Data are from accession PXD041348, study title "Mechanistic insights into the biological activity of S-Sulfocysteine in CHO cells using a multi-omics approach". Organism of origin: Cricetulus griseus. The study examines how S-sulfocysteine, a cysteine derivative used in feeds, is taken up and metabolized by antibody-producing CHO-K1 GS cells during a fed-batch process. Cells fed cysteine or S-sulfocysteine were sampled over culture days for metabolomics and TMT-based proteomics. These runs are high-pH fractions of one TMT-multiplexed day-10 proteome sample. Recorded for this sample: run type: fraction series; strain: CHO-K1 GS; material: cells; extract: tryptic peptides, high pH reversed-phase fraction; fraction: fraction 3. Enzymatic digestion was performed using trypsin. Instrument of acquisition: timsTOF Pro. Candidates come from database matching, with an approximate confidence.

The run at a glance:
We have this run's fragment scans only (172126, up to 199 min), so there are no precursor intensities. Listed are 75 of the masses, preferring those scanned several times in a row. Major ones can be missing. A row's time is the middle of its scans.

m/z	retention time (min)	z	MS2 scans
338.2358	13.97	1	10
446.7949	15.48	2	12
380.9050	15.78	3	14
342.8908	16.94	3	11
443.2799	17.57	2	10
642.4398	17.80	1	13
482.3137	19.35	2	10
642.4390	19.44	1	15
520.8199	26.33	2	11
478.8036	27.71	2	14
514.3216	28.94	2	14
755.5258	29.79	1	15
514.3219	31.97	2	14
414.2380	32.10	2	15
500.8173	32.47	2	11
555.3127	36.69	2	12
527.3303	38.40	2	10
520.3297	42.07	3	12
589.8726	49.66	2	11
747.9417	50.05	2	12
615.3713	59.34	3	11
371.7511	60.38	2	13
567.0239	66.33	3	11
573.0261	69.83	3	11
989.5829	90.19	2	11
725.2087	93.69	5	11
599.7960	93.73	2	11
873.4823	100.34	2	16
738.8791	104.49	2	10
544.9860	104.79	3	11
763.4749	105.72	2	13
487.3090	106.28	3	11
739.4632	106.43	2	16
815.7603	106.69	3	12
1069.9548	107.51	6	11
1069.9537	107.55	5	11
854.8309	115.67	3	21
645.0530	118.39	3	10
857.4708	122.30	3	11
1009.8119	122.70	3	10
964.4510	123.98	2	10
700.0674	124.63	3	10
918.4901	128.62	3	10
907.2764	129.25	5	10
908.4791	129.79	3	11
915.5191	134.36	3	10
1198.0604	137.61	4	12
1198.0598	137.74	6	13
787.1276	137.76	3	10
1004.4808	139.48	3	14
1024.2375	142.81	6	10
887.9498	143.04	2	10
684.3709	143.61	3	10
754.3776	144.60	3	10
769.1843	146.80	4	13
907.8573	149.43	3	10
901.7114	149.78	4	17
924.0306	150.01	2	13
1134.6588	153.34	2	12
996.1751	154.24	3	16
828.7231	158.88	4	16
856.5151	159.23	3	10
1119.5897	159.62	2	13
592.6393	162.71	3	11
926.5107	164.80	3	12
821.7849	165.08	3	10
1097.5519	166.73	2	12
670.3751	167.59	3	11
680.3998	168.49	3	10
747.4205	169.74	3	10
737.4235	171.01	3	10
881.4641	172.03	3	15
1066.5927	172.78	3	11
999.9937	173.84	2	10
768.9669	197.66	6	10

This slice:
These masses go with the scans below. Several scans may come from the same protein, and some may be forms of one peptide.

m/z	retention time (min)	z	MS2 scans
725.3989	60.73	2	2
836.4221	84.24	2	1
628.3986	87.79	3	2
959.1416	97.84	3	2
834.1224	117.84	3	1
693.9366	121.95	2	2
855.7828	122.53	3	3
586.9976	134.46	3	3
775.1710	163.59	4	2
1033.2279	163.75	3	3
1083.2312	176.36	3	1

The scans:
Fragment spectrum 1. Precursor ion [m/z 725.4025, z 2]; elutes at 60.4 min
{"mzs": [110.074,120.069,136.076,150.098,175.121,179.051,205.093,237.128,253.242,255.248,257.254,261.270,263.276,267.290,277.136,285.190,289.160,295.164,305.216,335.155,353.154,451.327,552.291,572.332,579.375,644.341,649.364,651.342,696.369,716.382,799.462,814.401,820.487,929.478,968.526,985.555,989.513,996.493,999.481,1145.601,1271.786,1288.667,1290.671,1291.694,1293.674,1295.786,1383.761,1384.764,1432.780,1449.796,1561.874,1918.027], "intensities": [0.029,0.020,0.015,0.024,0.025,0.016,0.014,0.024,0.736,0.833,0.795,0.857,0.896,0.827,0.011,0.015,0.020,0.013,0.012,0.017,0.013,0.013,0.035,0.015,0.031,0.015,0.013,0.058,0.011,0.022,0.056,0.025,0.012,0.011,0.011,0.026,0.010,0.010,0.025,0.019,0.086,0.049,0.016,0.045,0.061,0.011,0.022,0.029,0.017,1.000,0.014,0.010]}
Identified fragments:
- 136.076: immonium Y
- 579.375: y2
- 651.342: b3
- 716.382: p-H2O++
- 799.462: y4
- 814.401: b4
- 968.526: y6-NH3
- 985.555: y6
- 999.481: b6
- 1449.796: p
Plausible peptides: {"(+304.21)-C(+57.02)SVYGQK(+304.21)": "65%", "(+304.21)-C(+57.02)VSSNFK(+304.21)": "5%"}
More than one peptide fits the precursor and some of the fragments.

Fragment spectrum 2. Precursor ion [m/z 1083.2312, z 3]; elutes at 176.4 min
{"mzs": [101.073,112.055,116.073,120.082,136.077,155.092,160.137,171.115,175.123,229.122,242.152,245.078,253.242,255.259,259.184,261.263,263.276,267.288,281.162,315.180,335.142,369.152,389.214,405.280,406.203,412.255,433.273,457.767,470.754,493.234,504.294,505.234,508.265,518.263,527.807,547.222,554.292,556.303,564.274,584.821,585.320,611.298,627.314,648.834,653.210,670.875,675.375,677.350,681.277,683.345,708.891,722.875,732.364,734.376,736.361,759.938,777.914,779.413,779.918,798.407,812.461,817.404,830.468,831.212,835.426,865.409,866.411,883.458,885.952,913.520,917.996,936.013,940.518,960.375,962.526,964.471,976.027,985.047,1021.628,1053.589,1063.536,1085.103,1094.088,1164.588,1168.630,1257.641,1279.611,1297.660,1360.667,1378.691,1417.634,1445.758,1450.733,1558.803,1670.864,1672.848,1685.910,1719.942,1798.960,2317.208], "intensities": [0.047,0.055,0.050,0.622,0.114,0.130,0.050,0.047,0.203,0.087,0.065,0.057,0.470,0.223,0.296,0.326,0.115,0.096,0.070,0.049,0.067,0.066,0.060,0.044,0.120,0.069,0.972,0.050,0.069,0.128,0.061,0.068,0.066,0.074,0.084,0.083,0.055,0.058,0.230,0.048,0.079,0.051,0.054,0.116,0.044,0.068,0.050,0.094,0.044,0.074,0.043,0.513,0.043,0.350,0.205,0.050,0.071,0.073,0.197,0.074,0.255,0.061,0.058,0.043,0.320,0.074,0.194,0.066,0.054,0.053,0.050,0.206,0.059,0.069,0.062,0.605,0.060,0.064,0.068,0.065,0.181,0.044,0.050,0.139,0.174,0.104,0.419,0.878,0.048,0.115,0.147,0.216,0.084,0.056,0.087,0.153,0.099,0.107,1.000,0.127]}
Identified fragments:
- 120.082: immonium F
- 242.152: int QL
- 245.078: int DE
- 405.280: a1
- 406.203: y4
- 412.255: int QLAV
- 433.273: b1
- 493.234: y5
- 518.263: int EFLQ
- 564.274: y6
- 677.350: y7
- 734.376: y8
- 812.461: b5
- 817.404: y9-H2O
- 835.426: y9
- 940.518: b6
- 964.471: y10
- 976.027: y19++
- 1053.589: b7
- 1063.536: y11
- 1164.588: y12
- 1168.630: b8
- 1279.611: y13
- 1297.660: b9
- 1360.667: y14-H2O
- 1378.691: y14
- 1672.848: y17-H2O
- 1685.910: b12
- 1798.960: b13
Plausible peptides: {"(+304.21)-QPPGQQLDEFLQLAVDTVETGLASGSSR": "99%"}

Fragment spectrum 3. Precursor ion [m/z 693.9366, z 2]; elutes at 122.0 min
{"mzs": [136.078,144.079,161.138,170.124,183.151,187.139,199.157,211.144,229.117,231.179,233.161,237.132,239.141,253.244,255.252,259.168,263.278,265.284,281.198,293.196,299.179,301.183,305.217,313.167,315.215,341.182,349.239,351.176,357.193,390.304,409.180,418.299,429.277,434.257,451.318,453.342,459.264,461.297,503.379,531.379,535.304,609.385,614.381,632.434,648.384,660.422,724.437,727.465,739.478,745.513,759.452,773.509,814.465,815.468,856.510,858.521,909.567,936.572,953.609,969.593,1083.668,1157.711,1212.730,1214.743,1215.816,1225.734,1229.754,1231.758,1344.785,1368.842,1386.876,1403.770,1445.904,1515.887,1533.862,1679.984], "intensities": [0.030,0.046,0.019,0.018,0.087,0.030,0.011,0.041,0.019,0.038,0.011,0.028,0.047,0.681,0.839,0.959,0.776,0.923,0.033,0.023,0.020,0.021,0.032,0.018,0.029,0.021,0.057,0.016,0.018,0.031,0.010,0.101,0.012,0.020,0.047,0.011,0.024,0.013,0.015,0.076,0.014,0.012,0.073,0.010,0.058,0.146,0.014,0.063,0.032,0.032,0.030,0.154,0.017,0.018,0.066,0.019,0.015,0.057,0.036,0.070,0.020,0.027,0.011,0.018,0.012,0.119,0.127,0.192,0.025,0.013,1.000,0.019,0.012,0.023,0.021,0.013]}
Identified fragments:
- 434.257: b1
- 535.304: b2
- 648.384: b3
- 739.478: y6
- 858.521: b5
- 936.572: y8-NH3
- 953.609: y8
Plausible peptides: {"(+304.21)-ETLPLLLQR": "90%"}

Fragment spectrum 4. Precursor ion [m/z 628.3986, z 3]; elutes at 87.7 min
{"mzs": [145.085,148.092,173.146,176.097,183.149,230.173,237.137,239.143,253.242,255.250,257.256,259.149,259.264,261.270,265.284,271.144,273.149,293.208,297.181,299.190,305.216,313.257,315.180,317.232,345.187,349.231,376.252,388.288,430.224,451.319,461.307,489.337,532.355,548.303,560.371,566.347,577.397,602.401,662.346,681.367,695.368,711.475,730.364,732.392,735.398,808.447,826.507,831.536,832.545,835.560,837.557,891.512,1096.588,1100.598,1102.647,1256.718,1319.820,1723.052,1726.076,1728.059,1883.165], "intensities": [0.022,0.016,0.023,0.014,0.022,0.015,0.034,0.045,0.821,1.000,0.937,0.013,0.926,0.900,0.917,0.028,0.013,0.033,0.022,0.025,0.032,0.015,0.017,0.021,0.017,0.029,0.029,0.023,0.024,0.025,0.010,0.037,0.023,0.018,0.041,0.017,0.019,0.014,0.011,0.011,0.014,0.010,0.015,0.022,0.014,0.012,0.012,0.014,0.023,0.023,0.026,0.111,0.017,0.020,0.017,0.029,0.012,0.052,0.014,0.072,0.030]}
Identified fragments:
- 305.216: cleaved tag
- 376.252: b1
- 451.319: y1
- 489.337: b2
- 560.371: b3
- 566.347: y2
- 681.367: y3
- 891.512: y5
Plausible peptides: {"(+304.21)-ALAK(+304.21)PLDDK(+304.21)": "90%"}

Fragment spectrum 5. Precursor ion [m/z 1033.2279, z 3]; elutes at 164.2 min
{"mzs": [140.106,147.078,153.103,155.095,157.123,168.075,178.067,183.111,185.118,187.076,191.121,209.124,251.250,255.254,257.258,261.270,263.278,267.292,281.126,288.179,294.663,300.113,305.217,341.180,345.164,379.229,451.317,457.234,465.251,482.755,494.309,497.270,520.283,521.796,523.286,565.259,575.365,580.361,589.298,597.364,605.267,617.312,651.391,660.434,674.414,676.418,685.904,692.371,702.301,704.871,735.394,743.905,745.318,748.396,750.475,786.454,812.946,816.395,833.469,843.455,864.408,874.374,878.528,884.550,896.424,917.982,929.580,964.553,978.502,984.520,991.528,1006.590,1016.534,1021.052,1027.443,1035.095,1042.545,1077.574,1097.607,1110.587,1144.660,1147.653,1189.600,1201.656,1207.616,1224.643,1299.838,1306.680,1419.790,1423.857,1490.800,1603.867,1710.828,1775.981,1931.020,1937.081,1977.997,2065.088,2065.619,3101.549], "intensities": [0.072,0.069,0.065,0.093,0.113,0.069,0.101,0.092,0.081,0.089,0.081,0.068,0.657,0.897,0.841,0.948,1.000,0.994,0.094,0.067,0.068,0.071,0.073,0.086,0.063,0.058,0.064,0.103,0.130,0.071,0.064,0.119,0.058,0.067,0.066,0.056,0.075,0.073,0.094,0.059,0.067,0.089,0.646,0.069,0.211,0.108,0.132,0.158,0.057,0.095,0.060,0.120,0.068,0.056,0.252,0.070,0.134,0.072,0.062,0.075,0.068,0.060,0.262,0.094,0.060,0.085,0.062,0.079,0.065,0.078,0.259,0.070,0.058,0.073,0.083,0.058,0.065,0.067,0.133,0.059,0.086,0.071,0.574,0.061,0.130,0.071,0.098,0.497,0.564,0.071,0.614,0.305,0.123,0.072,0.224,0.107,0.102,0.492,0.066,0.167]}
Identified fragments:
- 451.317: y1
- 580.361: y2
- 651.391: y3
- 674.414: b4
- 750.475: y4
- 878.528: y5
- 991.528: b7
- 1006.590: y6
- 1097.607: y17++
- 1189.600: b9-H2O
- 1207.616: b9
- 1306.680: b10
- 1419.790: b11
- 1490.800: b12
- 1603.867: b13
Plausible peptides: {"(+304.21)-GNVVTESSEVIAIC(+57.02)QSLQQVAEK(+304.21)": "99%"}

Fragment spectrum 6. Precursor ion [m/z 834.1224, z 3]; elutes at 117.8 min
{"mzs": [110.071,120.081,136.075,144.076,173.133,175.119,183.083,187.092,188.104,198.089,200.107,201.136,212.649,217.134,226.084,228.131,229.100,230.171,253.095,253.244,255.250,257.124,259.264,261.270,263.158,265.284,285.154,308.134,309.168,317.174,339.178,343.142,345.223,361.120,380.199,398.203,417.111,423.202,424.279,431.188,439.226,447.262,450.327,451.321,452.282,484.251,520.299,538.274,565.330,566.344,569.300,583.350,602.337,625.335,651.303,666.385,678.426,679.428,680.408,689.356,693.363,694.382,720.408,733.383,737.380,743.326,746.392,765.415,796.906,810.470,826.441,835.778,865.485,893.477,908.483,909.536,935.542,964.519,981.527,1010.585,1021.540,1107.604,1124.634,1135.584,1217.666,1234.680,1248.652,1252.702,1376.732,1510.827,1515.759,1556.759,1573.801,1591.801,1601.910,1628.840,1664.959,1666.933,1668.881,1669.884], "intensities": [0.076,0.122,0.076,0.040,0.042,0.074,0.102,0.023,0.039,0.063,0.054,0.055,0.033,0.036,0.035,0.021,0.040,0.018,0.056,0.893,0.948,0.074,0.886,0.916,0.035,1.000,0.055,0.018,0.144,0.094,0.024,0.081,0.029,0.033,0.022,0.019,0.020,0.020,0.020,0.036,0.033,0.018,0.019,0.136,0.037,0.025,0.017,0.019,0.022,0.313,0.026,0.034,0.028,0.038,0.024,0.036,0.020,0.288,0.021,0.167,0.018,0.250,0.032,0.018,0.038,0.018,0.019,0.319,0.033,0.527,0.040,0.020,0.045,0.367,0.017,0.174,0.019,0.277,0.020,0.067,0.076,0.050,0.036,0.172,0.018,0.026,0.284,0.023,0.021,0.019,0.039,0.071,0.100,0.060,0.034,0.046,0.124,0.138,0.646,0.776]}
Identified fragments:
- 120.081: immonium F
- 257.124: int QAG
- 285.154: int GNI
- 451.321: y1
- 452.282: b1
- 566.344: y2
- 666.385: a3
- 679.428: y3
- 694.382: b3
- 765.415: b4
- 810.470: y4
- 865.485: a5
- 893.477: b5
- 909.536: y5
- 964.519: b6
- 1010.585: y6
- 1021.540: b7
- 1107.604: y7-NH3
- 1124.634: y7
- 1135.584: b8
- 1234.680: y8-H2O
- 1248.652: b9
- 1252.702: y8
- 1376.732: b10
- 1573.801: b12-H2O
- 1591.801: b12
Plausible peptides: {"(+304.21)-FNQAQAGNIQNTVMLDK(+304.21)": "99%"}

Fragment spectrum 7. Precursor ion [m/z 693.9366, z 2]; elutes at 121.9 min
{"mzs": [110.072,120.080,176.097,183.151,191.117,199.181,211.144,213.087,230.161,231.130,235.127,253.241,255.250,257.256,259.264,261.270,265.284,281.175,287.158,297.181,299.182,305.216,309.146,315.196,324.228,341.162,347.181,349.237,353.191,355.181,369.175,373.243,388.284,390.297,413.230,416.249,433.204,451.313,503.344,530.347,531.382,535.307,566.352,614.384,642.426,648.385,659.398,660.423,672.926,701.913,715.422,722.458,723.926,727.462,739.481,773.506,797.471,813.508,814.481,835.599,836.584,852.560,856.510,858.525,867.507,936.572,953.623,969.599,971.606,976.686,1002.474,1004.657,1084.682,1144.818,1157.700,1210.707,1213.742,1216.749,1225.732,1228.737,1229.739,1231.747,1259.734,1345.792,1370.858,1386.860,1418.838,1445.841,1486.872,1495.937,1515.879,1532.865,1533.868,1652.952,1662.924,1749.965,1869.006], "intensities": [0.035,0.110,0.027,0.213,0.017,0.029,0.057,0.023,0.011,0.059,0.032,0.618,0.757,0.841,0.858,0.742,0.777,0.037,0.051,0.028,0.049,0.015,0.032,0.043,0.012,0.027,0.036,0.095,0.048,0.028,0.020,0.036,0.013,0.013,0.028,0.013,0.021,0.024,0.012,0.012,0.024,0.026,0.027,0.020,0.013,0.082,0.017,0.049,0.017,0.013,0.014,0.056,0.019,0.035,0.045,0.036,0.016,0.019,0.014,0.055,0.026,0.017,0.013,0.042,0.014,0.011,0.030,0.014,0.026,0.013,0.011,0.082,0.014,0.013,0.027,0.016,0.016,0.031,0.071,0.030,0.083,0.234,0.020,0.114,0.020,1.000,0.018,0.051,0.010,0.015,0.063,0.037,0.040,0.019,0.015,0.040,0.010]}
Same precursor as scan 3 and at about the same time. Shared peaks include that scan's b2, b3, b5, y6 and y8.
Identified fragments:
- 305.216: cleaved tag
- 535.307: b2
- 642.426: y5
- 648.385: b3
- 722.458: y6-NH3
- 739.481: y6
- 852.560: y7
- 858.525: b5
- 936.572: y8-NH3
- 953.623: y8
- 971.606: b6
- 1084.682: b7
- 1386.860: p
Plausible peptides: {"(+304.21)-ETLPLLLQR": "90%"}

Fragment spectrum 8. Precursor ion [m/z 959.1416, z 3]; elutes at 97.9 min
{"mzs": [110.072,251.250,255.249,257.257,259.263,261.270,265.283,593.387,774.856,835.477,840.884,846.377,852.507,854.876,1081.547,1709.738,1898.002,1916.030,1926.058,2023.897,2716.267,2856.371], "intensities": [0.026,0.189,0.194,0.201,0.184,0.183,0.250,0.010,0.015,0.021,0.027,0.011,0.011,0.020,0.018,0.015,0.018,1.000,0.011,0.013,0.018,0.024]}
Identified fragments:
- 110.072: immonium H
- 593.387: y3
- 774.856: b10++
- 835.477: y6-NH3
- 852.507: y6
- 854.876: b11++
- 2023.897: b14
Plausible peptides: {"(+304.21)-ELLEQSC(+57.02)C(+57.02)HSC(+57.02)PFASTAAAK(+304.21)": "60%"}

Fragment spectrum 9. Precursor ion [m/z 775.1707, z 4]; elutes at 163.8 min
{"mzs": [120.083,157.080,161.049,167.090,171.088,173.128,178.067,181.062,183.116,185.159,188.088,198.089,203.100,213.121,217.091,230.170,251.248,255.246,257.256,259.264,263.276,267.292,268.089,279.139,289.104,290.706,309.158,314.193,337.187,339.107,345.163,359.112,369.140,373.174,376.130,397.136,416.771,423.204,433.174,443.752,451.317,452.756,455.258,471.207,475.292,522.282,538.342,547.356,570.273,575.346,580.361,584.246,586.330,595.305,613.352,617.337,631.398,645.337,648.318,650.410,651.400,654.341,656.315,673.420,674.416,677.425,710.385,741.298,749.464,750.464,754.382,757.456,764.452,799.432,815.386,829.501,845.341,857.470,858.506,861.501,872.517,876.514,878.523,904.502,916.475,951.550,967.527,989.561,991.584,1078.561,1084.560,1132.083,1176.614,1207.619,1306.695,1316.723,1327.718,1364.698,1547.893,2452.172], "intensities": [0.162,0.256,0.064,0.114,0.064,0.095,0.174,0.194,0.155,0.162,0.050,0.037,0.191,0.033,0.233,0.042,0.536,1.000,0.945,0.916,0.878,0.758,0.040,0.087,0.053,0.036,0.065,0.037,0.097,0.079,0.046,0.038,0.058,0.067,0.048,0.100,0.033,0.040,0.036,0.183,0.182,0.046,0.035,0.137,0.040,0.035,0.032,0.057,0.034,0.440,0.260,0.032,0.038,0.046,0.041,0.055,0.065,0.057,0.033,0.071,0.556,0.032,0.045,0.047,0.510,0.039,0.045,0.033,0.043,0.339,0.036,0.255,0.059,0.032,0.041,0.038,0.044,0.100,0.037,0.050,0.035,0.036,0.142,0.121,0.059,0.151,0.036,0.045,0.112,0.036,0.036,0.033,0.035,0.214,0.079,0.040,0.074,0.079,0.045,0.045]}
The same neutral mass as scan 5, at another charge and at about the same time. Recurring here: that scan's b4, b9, b10, y1, y2, y3, y4 and y5.
Identified fragments:
- 376.130: int C(+57.02)QS
- 451.317: y1
- 547.356: a3
- 575.346: b3
- 580.361: y2
- 651.400: y3
- 674.416: b4
- 750.464: y4
- 757.456: b5-H2O
- 861.501: y5-NH3
- 876.514: a6
- 878.523: y5
- 904.502: b6
- 989.561: y6-NH3
- 1078.561: b8
- 1207.619: b9
- 1306.695: b10
- 1316.723: y9-H2O
Plausible peptides: {"(+304.21)-GNVVTESSEVIAIC(+57.02)QSLQQVAEK(+304.21)": "99%"}

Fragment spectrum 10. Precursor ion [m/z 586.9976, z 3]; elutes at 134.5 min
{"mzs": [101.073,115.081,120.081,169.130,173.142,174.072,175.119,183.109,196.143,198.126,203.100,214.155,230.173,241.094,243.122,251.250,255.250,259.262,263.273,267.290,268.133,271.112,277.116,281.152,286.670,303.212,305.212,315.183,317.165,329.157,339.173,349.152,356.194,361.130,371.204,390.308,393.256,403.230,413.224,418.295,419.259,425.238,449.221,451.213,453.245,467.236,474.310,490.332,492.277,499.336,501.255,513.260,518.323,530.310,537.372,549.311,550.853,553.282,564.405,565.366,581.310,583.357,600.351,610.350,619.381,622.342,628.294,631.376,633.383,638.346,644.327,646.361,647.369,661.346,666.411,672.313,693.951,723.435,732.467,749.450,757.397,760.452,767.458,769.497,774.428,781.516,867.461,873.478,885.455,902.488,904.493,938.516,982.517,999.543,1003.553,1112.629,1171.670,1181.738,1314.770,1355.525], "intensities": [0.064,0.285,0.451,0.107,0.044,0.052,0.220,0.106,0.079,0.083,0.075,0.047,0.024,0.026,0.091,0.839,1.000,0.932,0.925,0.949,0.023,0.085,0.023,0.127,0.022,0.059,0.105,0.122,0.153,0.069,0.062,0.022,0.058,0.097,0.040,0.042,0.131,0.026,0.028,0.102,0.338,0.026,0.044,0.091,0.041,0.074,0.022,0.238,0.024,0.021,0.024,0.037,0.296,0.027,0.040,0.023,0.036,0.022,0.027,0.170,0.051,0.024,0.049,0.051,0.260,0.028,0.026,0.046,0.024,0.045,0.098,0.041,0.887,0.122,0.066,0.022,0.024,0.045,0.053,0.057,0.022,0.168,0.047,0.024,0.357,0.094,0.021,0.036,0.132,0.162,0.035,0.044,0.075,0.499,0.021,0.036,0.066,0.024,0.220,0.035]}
Identified fragments:
- 175.119: y1
- 305.212: cleaved tag
- 356.194: int QLN
- 419.259: b1
- 453.245: int PQLN
- 490.332: a2
- 518.323: b2
- 619.381: a3
- 647.369: b3
- 661.346: y5
- 757.397: y6-NH3
- 760.452: b4
- 774.428: y6
- 885.455: y7-NH3
- 902.488: y7
- 982.517: y8-NH3
- 999.543: y8
- 1112.629: y9
Plausible peptides: {"(+304.21)-NVEIPQLNQLMR": "99%"}

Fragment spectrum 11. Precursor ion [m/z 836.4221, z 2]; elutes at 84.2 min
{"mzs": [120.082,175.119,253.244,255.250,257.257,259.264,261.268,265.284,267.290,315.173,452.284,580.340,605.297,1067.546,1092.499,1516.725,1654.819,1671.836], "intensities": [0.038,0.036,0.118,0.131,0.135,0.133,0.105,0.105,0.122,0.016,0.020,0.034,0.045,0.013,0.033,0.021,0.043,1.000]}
Identified fragments:
- 120.082: immonium F
- 175.119: y1
- 452.284: b1
- 580.340: b2
- 605.297: y6
- 1067.546: b6
- 1092.499: y10
- 1671.836: p
Plausible peptides: {"(+304.21)-FQPFQDGSSAQR": "90%"}

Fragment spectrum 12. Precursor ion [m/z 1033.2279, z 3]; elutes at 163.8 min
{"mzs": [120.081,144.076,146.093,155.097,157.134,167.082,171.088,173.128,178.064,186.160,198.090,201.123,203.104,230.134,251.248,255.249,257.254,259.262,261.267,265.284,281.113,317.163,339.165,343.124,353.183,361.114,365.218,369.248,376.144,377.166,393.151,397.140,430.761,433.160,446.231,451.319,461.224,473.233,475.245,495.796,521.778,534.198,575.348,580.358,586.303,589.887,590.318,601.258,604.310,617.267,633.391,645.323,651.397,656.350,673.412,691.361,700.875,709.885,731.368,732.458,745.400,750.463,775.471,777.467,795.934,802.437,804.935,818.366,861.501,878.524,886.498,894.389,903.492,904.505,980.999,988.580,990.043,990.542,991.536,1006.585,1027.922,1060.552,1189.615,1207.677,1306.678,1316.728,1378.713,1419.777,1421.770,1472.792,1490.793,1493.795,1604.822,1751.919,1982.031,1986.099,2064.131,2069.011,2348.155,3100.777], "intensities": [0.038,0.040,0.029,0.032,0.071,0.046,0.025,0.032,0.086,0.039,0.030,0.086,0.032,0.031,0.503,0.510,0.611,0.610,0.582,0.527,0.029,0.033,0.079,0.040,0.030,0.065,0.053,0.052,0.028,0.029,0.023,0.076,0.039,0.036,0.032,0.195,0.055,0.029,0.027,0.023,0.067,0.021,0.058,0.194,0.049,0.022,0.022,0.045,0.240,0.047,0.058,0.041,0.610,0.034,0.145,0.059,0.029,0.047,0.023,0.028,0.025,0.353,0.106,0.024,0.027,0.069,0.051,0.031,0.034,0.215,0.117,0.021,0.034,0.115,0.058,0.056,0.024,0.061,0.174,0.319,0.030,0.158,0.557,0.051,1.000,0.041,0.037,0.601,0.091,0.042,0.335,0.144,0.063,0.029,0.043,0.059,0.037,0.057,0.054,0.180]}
Same precursor as scan 5 and at about the same time. Recurring here: scan 5's b11, b12, y1, y2, y3, y4, y5 and y6.
Identified fragments:
- 173.128: int VT-CO
- 201.123: int VT
- 430.761: y5-H2O++
- 451.319: y1
- 575.348: b3
- 580.358: y2
- 633.391: y3-H2O
- 651.397: y3
- 732.458: y4-H2O
- 750.463: y4
- 775.471: b5
- 795.934: y11-NH3++
- 861.501: y5-NH3
- 878.524: y5
- 886.498: b6-H2O
- 904.505: b6
- 988.580: y6-H2O
- 991.536: b7
- 1006.585: y6
- 1060.552: b8-H2O
- 1189.615: b9-H2O
- 1306.678: b10
- 1419.777: b11
- 1472.792: b12-H2O
- 1490.793: b12
Plausible peptides: {"(+304.21)-GNVVTESSEVIAIC(+57.02)QSLQQVAEK(+304.21)": "99%"}

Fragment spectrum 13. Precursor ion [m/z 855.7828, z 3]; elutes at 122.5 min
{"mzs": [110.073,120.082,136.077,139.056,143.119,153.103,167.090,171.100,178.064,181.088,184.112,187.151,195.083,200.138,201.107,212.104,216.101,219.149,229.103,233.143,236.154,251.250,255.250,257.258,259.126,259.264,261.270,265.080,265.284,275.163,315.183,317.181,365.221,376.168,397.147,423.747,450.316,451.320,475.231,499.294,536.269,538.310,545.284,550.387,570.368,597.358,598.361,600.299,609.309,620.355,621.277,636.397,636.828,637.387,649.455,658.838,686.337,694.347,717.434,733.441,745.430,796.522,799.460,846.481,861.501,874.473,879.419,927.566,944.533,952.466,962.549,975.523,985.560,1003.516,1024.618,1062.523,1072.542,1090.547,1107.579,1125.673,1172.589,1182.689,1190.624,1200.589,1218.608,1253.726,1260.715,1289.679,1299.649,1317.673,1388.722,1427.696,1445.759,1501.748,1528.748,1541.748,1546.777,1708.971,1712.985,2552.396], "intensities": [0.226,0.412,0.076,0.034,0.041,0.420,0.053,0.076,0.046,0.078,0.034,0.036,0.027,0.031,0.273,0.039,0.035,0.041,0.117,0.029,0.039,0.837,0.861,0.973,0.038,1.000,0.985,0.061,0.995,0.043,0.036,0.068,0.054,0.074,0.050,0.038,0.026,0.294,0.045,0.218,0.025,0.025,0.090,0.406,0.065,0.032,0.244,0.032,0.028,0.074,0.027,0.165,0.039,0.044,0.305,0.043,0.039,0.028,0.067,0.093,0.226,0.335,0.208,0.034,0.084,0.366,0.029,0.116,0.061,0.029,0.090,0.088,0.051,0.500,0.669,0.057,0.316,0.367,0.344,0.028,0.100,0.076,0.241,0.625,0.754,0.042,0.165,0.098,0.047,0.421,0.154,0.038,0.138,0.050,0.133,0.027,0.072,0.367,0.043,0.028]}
Identified fragments:
- 136.077: immonium Y
- 451.320: y1
- 620.355: b3
- 636.397: y3
- 733.441: b4
- 799.460: y4
- 861.501: b5
- 944.533: b6-H2O
- 962.549: b6
- 985.560: y6
- 1260.715: b9
Plausible peptides: {"(+304.21)-LDSLQTLNAC(+57.02)C(+57.02)SVYGQK(+304.21)": "90%"}

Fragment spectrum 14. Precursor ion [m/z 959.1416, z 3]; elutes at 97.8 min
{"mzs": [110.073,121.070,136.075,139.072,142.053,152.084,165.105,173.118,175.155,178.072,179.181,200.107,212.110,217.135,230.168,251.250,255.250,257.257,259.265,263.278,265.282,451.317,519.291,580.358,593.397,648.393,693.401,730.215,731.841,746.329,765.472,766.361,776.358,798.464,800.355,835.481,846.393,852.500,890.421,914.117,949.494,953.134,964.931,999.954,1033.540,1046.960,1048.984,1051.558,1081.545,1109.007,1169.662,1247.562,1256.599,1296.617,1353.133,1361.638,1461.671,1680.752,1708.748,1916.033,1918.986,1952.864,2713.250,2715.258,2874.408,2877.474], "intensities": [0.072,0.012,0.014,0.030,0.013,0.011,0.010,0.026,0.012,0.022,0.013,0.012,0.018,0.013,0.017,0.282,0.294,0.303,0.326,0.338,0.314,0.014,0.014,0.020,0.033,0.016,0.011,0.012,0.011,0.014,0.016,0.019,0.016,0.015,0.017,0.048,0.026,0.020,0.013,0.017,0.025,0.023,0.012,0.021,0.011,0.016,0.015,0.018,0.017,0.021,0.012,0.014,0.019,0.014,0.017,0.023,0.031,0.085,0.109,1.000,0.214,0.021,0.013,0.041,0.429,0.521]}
Identified fragments:
- 110.073: immonium H
- 451.317: y1
- 593.397: y3
- 765.472: y5
- 835.481: y6-NH3
- 852.500: y6
- 953.134: p-H2O+++
- 1046.960: b15-H2O++
- 1461.671: b9
- 1708.748: b11
- 1952.864: b13
Plausible peptides: {"(+304.21)-ELLEQSC(+57.02)C(+57.02)HSC(+57.02)PFASTAAAK(+304.21)": "90%"}

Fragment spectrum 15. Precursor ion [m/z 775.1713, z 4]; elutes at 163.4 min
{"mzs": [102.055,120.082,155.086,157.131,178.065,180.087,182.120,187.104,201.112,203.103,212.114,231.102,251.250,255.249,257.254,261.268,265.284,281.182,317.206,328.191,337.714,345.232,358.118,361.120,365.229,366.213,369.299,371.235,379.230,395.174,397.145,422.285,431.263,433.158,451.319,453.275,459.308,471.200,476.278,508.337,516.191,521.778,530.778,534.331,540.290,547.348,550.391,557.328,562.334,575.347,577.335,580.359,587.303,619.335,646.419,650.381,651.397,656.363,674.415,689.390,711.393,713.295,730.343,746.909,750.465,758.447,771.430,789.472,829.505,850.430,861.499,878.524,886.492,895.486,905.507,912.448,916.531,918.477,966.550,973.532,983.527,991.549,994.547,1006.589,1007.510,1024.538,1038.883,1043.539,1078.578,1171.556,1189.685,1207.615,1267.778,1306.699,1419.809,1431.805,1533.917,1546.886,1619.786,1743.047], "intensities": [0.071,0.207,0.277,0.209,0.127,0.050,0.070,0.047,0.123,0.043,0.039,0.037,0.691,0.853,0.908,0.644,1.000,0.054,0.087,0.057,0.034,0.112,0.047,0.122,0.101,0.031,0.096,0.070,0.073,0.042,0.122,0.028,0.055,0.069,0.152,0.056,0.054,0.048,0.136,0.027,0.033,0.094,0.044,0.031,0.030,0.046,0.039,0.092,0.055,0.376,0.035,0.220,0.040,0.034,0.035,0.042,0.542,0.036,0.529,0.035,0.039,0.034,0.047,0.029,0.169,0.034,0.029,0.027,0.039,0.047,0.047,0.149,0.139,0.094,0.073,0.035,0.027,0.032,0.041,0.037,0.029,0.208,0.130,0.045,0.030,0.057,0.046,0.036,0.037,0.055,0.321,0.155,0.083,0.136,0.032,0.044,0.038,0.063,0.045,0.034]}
The same precursor as scan 9 and at about the same time. The peaks in common include that scan's b8, b9, b10, y1, y2, y3, y4 and y5.
Identified fragments:
- 102.055: immonium E
- 433.158: int ESSE
- 451.319: y1
- 476.278: b2
- 547.348: a3
- 557.328: b3-H2O
- 575.347: b3
- 580.359: y2
- 646.419: a4
- 651.397: y3
- 674.415: b4
- 750.465: y4
- 758.447: b5-NH3
- 861.499: y5-NH3
- 878.524: y5
- 886.492: b6-H2O
- 973.532: b7-H2O
- 991.549: b7
- 1006.589: y6
- 1078.578: b8
- 1189.685: y8-NH3
- 1207.615: b9
- 1306.699: b10
Plausible peptides: {"(+304.21)-GNVVTESSEVIAIC(+57.02)QSLQQVAEK(+304.21)": "99%"}

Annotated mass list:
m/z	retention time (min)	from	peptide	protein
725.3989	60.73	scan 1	(+304.21)-C(+57.02)SVYGQK(+304.21) (uncertain)	Mms19, if the peptide is right
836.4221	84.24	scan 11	(+304.21)-FQPFQDGSSAQR	Mms19
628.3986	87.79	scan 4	(+304.21)-ALAK(+304.21)PLDDK(+304.21)	Mms19
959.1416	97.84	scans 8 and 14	(+304.21)-ELLEQSC(+57.02)C(+57.02)HSC(+57.02)PFASTAAAK(+304.21)	Mms19
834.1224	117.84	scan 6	(+304.21)-FNQAQAGNIQNTVMLDK(+304.21)	Stat1
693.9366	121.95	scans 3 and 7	(+304.21)-ETLPLLLQR	Mms19
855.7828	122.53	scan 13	(+304.21)-LDSLQTLNAC(+57.02)C(+57.02)SVYGQK(+304.21)	Mms19
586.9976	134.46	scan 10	(+304.21)-NVEIPQLNQLMR	Mms19
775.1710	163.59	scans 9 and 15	(+304.21)-GNVVTESSEVIAIC(+57.02)QSLQQVAEK(+304.21)	Mms19
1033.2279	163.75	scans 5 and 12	(+304.21)-GNVVTESSEVIAIC(+57.02)QSLQQVAEK(+304.21)	Mms19
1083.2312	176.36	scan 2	(+304.21)-QPPGQQLDEFLQLAVDTVETGLASGSSR	Mms19

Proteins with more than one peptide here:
- Scans 2, 3, 4, 5, 7, 9, 10, 11, 12, 13, 14 and 15: 8 peptides of MMS19 nucleotide excision repair protein (Mms19, A0A8C2MUL4). These scans cover residues 277-293, 572-580, 587-609, 702-713, 729-760, 769-796 and 1000-1008 of its 1031 residues. Scans 1 and 8 may belong here too.